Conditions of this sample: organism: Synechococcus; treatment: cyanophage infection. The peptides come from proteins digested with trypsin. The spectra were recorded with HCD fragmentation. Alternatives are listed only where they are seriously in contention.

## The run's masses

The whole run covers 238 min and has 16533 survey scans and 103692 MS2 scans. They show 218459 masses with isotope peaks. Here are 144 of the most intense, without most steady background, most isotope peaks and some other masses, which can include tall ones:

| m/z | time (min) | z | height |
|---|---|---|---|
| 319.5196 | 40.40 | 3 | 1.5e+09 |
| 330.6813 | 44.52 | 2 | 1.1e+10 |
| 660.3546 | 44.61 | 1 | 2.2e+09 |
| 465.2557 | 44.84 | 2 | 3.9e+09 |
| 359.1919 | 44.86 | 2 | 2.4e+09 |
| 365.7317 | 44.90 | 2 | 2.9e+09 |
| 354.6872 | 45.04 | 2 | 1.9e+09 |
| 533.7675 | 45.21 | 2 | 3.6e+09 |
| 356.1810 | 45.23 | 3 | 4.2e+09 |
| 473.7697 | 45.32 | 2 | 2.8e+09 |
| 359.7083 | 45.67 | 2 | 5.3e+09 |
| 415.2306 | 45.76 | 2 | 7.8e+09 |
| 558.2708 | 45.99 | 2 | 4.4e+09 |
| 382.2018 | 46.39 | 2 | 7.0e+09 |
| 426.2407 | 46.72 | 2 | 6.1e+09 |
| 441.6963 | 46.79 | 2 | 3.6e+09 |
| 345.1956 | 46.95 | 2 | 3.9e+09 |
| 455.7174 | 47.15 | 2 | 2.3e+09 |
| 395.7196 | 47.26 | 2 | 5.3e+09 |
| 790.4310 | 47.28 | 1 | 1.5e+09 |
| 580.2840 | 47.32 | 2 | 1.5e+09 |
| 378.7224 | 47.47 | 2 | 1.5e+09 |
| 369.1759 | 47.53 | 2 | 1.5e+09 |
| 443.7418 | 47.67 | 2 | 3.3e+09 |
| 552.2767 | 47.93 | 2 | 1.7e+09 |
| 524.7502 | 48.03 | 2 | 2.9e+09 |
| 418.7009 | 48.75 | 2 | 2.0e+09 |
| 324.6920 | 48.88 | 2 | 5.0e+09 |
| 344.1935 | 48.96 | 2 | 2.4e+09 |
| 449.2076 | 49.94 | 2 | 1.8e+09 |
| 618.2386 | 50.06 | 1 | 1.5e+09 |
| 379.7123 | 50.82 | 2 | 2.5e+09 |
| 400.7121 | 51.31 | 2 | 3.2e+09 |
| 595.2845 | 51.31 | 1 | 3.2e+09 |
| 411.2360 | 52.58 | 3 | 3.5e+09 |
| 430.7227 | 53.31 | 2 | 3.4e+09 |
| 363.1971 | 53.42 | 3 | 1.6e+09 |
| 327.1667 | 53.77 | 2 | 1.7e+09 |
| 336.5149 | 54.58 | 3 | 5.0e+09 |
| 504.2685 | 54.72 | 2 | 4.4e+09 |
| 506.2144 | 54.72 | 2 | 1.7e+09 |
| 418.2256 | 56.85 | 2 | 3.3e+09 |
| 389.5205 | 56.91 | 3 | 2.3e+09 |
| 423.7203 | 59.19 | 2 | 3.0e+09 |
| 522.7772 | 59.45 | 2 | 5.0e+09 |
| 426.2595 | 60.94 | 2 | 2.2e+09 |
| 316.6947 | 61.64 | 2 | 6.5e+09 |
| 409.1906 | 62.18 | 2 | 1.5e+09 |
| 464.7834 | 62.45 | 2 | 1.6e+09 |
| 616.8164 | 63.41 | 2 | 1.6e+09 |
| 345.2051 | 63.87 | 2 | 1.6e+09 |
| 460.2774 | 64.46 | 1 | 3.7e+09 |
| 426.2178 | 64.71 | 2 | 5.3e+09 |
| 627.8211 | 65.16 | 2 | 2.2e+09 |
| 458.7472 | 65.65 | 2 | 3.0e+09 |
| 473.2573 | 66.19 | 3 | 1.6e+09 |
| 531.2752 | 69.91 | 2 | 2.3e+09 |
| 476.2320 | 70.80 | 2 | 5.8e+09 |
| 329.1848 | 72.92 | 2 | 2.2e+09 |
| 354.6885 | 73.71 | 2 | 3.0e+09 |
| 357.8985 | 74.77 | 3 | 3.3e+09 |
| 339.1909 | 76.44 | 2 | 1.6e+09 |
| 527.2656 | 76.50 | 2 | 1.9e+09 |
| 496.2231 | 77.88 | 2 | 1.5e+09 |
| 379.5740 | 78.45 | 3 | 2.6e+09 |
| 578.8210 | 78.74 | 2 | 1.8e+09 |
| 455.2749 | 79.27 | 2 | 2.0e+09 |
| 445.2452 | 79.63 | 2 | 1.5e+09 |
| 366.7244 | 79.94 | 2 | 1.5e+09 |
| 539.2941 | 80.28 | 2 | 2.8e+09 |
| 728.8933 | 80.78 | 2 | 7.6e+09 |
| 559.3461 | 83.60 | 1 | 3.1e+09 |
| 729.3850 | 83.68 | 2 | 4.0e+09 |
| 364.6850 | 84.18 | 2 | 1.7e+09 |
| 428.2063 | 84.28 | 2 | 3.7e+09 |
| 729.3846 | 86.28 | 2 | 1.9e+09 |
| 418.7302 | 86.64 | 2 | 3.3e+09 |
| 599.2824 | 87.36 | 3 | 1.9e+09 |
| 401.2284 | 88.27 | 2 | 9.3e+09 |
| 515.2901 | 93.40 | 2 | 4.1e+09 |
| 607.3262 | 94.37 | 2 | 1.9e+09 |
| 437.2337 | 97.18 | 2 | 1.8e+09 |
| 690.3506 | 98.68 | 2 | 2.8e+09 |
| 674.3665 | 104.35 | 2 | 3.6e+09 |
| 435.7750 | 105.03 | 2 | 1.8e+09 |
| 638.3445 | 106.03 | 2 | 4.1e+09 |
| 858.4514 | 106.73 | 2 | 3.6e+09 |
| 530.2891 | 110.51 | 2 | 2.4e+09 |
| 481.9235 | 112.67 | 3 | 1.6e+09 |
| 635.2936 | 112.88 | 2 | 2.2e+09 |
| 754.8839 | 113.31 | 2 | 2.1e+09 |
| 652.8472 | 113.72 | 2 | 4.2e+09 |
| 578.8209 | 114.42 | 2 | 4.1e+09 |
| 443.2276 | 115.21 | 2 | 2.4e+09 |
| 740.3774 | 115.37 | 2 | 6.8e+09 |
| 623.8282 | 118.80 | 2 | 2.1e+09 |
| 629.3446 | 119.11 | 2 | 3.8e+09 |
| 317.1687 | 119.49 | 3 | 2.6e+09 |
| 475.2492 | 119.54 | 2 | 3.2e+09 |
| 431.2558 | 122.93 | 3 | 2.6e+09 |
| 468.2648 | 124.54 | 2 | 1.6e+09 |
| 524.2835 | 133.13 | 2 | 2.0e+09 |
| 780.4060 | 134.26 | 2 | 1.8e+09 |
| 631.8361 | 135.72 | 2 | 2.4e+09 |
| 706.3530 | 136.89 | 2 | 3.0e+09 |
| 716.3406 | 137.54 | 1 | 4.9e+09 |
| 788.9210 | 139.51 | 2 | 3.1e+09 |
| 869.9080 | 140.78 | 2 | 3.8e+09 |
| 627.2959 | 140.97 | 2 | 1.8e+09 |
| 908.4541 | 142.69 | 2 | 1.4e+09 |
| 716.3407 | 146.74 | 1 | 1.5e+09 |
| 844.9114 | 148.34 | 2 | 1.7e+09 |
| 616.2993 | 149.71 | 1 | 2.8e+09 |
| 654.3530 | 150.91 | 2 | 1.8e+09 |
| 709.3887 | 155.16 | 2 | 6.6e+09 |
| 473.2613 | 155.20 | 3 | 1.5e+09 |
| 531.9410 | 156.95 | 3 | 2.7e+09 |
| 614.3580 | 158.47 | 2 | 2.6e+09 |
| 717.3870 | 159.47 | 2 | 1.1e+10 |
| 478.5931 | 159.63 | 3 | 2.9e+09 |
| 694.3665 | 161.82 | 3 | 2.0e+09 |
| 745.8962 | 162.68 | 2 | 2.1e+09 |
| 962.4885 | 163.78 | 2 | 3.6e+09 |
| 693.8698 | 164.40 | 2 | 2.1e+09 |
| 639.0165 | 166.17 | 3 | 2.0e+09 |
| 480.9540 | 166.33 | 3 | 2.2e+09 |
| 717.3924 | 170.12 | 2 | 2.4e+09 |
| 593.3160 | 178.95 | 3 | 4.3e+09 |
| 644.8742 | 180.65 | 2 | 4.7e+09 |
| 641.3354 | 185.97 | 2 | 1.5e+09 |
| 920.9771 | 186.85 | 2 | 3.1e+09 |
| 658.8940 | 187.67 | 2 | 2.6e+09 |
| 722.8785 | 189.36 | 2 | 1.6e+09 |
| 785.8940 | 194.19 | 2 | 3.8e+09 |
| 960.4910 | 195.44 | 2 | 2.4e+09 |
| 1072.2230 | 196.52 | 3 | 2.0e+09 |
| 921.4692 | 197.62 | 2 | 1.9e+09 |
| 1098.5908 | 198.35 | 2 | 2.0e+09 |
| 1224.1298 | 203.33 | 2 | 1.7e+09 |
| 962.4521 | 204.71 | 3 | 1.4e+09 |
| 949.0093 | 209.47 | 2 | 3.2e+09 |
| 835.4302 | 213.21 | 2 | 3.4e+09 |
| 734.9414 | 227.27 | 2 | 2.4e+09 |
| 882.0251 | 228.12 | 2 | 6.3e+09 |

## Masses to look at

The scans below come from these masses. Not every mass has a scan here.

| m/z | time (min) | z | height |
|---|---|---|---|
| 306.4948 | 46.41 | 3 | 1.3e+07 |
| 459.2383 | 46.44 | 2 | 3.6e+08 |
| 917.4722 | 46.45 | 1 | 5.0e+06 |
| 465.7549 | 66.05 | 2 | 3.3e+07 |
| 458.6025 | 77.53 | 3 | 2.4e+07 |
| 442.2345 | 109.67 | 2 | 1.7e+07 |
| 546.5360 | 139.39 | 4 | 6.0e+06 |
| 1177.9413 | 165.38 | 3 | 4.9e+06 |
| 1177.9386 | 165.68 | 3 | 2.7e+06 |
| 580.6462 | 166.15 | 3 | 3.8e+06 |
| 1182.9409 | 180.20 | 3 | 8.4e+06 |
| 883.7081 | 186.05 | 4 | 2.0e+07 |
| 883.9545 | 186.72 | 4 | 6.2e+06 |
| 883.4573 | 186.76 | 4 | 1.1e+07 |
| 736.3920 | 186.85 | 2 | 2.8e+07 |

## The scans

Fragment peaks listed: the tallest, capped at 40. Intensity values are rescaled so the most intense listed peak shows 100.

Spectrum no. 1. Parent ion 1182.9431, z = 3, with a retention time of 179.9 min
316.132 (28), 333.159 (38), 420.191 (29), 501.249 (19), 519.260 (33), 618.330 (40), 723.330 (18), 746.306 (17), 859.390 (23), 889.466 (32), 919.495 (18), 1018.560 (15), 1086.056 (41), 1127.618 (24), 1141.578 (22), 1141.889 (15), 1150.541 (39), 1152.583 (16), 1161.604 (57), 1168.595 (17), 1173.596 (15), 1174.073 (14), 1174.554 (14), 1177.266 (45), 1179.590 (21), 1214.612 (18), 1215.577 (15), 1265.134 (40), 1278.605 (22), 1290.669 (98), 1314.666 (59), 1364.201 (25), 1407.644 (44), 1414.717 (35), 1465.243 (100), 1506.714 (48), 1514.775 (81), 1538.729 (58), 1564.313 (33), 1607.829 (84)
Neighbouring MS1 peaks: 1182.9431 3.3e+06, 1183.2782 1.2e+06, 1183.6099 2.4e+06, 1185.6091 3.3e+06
Interpreted peaks: y10 = 1127.618, y20²⁺ = 1086.056, y23²⁺ = 1214.612, y24²⁺ = 1265.134, y25²⁺ = 1314.666, y26²⁺ = 1364.201, y27²⁺ = 1414.717, y28²⁺ = 1465.243, y29²⁺ = 1514.775, y30²⁺ = 1564.313, y31²⁺ = 1607.829, b2 = 333.159, b3 = 420.191, b4 = 519.260, b5 = 618.330, b8 = 919.495, b9 = 1018.560, b2-NH3 = 316.132, b4-H2O = 501.249, p-CH4SO³⁺ = 1161.604, p-NH3³⁺ = 1177.266
Top hit: (+57.02)-M(+15.99)KSVVTTVVTAADAAGRFPSQNDLEAVQGNIQR - 0.35; alternatively M(+15.99)K(+57.02)SVVTTVVTAADAAGRFPSQNDLEAVQGNIQR - 0.05
The site of the modification is ambiguous.

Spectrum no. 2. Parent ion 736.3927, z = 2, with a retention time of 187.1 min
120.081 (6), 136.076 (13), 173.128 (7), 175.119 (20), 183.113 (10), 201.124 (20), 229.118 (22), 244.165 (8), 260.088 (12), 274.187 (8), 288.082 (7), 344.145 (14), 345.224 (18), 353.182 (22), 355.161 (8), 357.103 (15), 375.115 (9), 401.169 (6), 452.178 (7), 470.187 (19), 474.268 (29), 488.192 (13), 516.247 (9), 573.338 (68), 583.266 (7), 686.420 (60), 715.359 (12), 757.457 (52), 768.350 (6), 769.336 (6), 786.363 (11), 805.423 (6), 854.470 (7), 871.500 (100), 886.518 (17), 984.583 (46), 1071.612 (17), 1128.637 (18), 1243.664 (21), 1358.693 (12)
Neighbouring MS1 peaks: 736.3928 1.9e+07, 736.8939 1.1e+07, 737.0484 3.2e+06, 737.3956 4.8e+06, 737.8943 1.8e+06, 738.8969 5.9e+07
Interpreted peaks: y1 = 175.119, y2 = 274.187, y3 = 345.224, y4 = 474.268, y5 = 573.338, y6 = 686.420, y7 = 757.457, y8 = 871.500, y9 = 984.583, y10 = 1071.612, y11 = 1128.637, y12 = 1243.664, y13 = 1358.693, b2 = 229.118, b3 = 344.145, b4 = 401.169, b8 = 786.363, y8-NH3 = 854.470, b5-H2O = 470.187, b8-H2O = 768.350, b8-NH3 = 769.336, a2 = 201.124, DGS internal = 260.088, DDG internal = 288.082, DDGS internal = 375.115
Top hit: LDDGSLNAIVEAVR - 0.99

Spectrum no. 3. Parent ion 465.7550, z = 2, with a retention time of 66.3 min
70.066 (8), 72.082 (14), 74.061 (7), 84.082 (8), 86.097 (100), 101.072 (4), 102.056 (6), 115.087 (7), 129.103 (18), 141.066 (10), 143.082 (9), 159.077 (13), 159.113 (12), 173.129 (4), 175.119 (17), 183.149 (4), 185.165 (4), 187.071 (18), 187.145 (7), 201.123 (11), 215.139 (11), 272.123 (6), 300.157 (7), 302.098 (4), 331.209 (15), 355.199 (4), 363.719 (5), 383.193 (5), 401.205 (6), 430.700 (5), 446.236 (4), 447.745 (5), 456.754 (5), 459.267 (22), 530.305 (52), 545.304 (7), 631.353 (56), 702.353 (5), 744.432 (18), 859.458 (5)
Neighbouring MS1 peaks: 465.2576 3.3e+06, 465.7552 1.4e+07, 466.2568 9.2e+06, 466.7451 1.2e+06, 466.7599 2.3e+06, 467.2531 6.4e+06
Interpreted peaks: y1 = 175.119, y3 = 331.209, y4 = 459.267, y5 = 530.305, y6 = 631.353, y7 = 744.432, y8 = 859.458, b2 = 187.071, b3 = 300.157, b4 = 401.205, y7-H2O²⁺ = 363.719, b4-H2O = 383.193, a2 = 159.077, p-H2O²⁺ = 456.754, LT-CO internal = 187.145, LT internal = 215.139, imm V = 72.082, imm T = 74.061, imm L/I = 86.097, imm Q = 101.072
Top hit: ADLTAQGVR - 0.99

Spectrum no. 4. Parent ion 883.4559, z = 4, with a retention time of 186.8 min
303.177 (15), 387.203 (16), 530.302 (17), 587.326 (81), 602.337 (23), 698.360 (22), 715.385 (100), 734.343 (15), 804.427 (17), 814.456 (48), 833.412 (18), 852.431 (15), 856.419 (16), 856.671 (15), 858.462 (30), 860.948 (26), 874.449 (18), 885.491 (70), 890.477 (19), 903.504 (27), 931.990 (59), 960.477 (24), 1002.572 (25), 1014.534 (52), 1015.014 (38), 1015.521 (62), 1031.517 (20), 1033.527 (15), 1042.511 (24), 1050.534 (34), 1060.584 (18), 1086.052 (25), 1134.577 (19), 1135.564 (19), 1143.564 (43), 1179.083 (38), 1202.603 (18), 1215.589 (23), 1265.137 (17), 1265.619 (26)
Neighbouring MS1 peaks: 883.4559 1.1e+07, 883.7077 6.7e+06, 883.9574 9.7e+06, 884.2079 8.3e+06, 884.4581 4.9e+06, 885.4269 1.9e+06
Interpreted peaks: y2 = 303.177, y4 = 530.302, y5 = 587.326, y6 = 715.385, y7 = 814.456, y8 = 885.491, y9 = 1014.534, y18²⁺ = 1015.014, y19²⁺ = 1050.534, y20²⁺ = 1086.052, y21²⁺ = 1143.564, y22²⁺ = 1179.083, y24²⁺ = 1265.137, b5 = 602.337, b7 = 804.427, b8 = 903.504, b9 = 1002.572, b17²⁺ = 858.462, b18²⁺ = 931.990, b23²⁺ = 1202.603, y6-NH3 = 698.360, b20-NH3²⁺ = 1015.521
Top hit: MK(+57.02)SVVTTVVTAADAAGRFPSQNDLEAVQGNIQR - 0.35; alternatively (+57.02)-MKSVVTTVVTAADAAGRFPSQNDLEAVQGNIQR - 0.25; alternatively M(+57.02)KSVVTTVVTAADAAGRFPSQNDLEAVQGNIQR - 0.10
The site of the modification is ambiguous.

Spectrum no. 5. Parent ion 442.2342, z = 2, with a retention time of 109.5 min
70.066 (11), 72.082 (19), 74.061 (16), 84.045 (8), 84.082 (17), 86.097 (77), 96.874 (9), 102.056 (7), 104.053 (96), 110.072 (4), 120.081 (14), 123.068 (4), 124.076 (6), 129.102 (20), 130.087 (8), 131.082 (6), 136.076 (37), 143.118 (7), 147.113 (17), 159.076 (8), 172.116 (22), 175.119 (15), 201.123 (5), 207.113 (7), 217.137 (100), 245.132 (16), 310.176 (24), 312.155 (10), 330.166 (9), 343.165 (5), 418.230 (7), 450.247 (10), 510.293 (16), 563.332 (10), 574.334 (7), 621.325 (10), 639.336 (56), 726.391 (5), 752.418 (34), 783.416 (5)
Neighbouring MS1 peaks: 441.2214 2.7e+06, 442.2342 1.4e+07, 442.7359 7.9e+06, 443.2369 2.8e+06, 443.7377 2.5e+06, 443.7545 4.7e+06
Interpreted peaks: y1 = 147.113, y2 = 310.176, y4 = 510.293, y5 = 639.336, y6 = 752.418, b2 = 245.132, y1-H2O = 129.102, y1-NH3 = 130.087, y5-H2O = 621.325, a2 = 217.137, SL internal = 201.123, LES-H2O internal = 312.155, LES internal = 330.166, imm E-H2O = 84.045, imm K-NH3 = 84.082, imm L/I = 86.097, imm E = 102.056, imm M = 104.053, imm Y = 136.076
Top hit: MLESLYK - 0.99

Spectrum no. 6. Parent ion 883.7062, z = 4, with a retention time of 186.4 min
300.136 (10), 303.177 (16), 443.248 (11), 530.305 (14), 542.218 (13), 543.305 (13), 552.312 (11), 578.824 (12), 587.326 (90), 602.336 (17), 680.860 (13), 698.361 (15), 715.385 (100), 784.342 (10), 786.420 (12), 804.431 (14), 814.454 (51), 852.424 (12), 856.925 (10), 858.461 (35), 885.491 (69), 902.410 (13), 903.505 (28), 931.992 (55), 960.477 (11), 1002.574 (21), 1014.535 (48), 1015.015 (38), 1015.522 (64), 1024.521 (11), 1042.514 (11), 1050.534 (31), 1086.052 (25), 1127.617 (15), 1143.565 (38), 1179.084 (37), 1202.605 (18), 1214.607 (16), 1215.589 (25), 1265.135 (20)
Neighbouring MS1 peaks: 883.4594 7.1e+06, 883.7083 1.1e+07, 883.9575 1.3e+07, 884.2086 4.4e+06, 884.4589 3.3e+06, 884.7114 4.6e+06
Interpreted peaks: y2 = 303.177, y4 = 530.305, y5 = 587.326, y6 = 715.385, y7 = 814.454, y8 = 885.491, y8²⁺ = 443.248, y9 = 1014.535, y10 = 1127.617, y18²⁺ = 1015.015, y19²⁺ = 1050.534, y20²⁺ = 1086.052, y21²⁺ = 1143.565, y22²⁺ = 1179.084, y23²⁺ = 1214.607, y24²⁺ = 1265.135, b20²⁺ = 1024.521, y6-NH3 = 698.361, b2-H2O = 300.136, b20-H2O²⁺ = 1015.522, PSQND internal = 542.218
Top hit: (+42.01)-M(+15.99)KSVVTTVVTAADAAGRFPSQNDLEAVQGNIQR - 0.70; alternatively M(+15.99)K(+42.01)SVVTTVVTAADAAGRFPSQNDLEAVQGNIQR - 0.25
The site of the modification is ambiguous.

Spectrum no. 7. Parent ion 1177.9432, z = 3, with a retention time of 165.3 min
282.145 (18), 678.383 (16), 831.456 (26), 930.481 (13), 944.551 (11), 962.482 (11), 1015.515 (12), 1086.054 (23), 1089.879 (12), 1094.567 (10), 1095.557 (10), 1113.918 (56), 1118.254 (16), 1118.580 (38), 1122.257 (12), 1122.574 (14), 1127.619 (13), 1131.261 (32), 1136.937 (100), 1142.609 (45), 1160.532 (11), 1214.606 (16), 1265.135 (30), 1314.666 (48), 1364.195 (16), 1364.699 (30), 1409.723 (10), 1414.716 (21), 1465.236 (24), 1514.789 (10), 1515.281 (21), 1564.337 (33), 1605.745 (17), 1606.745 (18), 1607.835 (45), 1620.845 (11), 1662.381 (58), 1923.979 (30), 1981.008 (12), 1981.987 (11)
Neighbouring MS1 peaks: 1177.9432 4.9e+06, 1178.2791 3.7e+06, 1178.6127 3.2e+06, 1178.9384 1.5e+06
Interpreted peaks: y10 = 1127.619, y20²⁺ = 1086.054, y23²⁺ = 1214.606, y24²⁺ = 1265.135, y25²⁺ = 1314.666, y26²⁺ = 1364.195, y27²⁺ = 1414.716, y28²⁺ = 1465.236, y29²⁺ = 1514.789, y30²⁺ = 1564.337, y31²⁺ = 1607.835, b20-H2O²⁺ = 1015.515, y26²⁺ M+1 = 1364.699, y29²⁺ M+1 = 1515.281
Top hit: (+42.01)-M(+15.99)KSVVTTVVTAADAAGRFPSQNDLEAVQGNIQR - 0.85

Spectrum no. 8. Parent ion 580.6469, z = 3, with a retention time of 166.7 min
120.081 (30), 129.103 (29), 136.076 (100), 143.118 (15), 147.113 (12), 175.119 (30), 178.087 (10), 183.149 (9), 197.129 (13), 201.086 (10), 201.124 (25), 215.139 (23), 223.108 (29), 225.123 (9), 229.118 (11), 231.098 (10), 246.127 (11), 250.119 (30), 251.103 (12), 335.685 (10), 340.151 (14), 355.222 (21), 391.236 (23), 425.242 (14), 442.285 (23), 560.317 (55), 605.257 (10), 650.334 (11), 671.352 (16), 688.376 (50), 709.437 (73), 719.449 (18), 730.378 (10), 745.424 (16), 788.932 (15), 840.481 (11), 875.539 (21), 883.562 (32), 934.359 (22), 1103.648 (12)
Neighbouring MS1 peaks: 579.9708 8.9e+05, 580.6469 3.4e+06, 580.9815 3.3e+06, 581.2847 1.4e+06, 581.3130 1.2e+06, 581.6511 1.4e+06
Interpreted peaks: y1 = 147.113, y3 = 391.236, y6 = 719.449, y8 = 875.539, y10 = 1103.648, y14²⁺ = 745.424, y15²⁺ = 788.932, b2 = 251.103, y1-H2O = 129.103, a2 = 223.108, imm F = 120.081, imm Y = 136.076
Top hit: YSGTDIDLGVSLKPFK - 0.90

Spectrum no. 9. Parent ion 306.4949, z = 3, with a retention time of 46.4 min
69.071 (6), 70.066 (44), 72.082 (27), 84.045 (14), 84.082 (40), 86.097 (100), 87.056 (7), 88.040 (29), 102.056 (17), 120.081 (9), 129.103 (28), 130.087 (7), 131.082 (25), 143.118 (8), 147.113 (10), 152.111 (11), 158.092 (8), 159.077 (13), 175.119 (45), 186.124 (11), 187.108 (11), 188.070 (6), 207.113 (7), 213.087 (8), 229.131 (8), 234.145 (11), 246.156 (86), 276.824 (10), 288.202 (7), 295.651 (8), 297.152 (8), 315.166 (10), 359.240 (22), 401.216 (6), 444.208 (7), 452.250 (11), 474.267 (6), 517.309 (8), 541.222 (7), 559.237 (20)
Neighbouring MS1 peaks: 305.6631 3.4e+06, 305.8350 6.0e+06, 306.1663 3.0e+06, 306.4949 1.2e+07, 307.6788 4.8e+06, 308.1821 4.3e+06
Interpreted peaks: y1 = 175.119, y2 = 246.156, y3 = 359.240, y4 = 474.267, b2 = 186.124, b3 = 315.166, b4 = 444.208, b5 = 559.237, y1-NH3 = 158.092, y2-NH3 = 229.131, b5-H2O = 541.222, imm E-H2O = 84.045, imm K-NH3 = 84.082, imm L/I = 86.097, imm D = 88.040, imm E = 102.056
Top hit: KGEEDLAR - 0.99

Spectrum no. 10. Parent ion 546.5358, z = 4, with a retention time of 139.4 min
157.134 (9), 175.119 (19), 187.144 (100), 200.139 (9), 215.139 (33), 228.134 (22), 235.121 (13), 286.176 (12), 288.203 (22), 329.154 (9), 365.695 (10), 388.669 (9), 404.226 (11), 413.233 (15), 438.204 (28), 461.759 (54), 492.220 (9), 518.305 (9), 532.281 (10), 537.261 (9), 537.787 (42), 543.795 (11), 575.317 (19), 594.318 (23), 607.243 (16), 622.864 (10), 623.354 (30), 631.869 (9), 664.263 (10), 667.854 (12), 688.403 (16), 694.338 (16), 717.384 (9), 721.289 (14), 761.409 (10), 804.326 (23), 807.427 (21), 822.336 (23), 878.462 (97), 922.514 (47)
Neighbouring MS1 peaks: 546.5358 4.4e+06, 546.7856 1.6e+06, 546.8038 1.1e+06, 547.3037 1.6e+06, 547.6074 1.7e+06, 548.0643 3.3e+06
Interpreted peaks: y1 = 175.119, y2 = 288.203, y5 = 575.317, y6 = 688.403, y7²⁺ = 413.233, y8 = 922.514, y8²⁺ = 461.759, y9²⁺ = 518.305, y11²⁺ = 631.869, b3 = 329.154, b4 = 492.220, b5 = 607.243, b6 = 664.263, b7 = 721.289, b8 = 822.336, y7-H2O²⁺ = 404.226, y11-H2O²⁺ = 622.864, y11-NH3²⁺ = 623.354, b8-H2O = 804.326, IT-CO internal = 187.144, VQ-CO internal = 200.139, IT internal = 215.139, VQ internal = 228.134, PH internal = 235.121
Top hit: RGDYN(+0.98)GGTVQVIPHITGEIR - 0.99

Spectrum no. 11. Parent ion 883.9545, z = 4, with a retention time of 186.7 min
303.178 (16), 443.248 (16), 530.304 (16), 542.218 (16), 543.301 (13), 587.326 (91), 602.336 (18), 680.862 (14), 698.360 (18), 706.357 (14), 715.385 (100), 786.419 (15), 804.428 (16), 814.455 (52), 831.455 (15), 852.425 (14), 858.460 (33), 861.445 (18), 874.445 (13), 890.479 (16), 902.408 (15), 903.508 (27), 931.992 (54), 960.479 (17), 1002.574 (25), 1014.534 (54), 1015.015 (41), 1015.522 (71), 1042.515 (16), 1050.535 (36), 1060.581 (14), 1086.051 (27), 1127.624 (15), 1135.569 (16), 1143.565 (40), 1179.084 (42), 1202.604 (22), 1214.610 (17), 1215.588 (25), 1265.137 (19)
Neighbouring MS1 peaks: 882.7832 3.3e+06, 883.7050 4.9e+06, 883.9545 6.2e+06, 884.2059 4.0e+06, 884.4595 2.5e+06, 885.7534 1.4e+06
Interpreted peaks: y2 = 303.178, y4 = 530.304, y5 = 587.326, y6 = 715.385, y7 = 814.455, y8²⁺ = 443.248, y9 = 1014.534, y10 = 1127.624, y18²⁺ = 1015.015, y19²⁺ = 1050.535, y20²⁺ = 1086.051, y21²⁺ = 1143.565, y22²⁺ = 1179.084, y23²⁺ = 1214.610, y24²⁺ = 1265.137, y6-NH3 = 698.360, PSQND internal = 542.218, y18²⁺ M+1 = 1015.522
Top hit: M(+15.99)K(+43.01)SVVTTVVTAADAAGRFPSQNDLEAVQGNIQR - 0.20; alternatively (+43.01)-M(+15.99)KSVVTTVVTAADAAGRFPSQNDLEAVQGNIQR - 0.05
The site of the modification is ambiguous.

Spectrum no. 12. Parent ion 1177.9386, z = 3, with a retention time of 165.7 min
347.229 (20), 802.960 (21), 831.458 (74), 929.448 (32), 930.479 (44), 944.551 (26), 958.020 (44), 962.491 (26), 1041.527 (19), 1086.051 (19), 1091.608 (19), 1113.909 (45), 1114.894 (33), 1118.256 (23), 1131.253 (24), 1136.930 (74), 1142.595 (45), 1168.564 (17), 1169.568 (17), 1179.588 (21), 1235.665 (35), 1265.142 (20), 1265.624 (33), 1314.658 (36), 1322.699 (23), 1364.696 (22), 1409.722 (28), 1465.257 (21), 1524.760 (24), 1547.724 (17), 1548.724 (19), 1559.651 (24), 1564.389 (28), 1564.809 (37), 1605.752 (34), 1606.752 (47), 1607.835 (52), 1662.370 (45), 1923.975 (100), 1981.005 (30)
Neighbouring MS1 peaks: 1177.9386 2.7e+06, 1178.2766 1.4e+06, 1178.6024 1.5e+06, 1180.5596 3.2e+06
The same precursor as scan 7 and at about the same time. The peaks in common include scan 7's y20²⁺, y24²⁺, y25²⁺, y28²⁺ and y31²⁺.
Interpreted peaks: y20²⁺ = 1086.051, y24²⁺ = 1265.142, y25²⁺ = 1314.658, y28²⁺ = 1465.257, y31²⁺ = 1607.835, y19-H2O²⁺ = 1041.527
Top hit: (+42.01)-M(+15.99)KSVVTTVVTAADAAGRFPSQNDLEAVQGNIQR - 0.60

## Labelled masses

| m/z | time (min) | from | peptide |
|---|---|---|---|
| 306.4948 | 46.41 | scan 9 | KGEEDLAR |
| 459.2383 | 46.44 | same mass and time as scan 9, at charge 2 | KGEEDLAR |
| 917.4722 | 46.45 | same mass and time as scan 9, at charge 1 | KGEEDLAR |
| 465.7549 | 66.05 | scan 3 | ADLTAQGVR |
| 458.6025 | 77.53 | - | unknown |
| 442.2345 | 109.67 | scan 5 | MLESLYK |
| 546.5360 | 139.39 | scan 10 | RGDYN(+0.98)GGTVQVIPHITGEIR |
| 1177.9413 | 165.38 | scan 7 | (+42.01)-M(+15.99)KSVVTTVVTAADAAGRFPSQNDLEAVQGNIQR |
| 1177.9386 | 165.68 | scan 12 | (+42.01)-M(+15.99)KSVVTTVVTAADAAGRFPSQNDLEAVQGNIQR (uncertain) |
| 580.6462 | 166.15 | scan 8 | YSGTDIDLGVSLKPFK |
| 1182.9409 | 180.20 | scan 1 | (+57.02)-M(+15.99)KSVVTTVVTAADAAGRFPSQNDLEAVQGNIQR (only a guess) |
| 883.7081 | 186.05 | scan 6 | (+42.01)-M(+15.99)KSVVTTVVTAADAAGRFPSQNDLEAVQGNIQR (site uncertain) |
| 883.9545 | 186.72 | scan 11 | M(+15.99)K(+43.01)SVVTTVVTAADAAGRFPSQNDLEAVQGNIQR (only a guess) |
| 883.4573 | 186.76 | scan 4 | MK(+57.02)SVVTTVVTAADAAGRFPSQNDLEAVQGNIQR (only a guess) |
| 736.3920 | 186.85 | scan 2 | LDDGSLNAIVEAVR |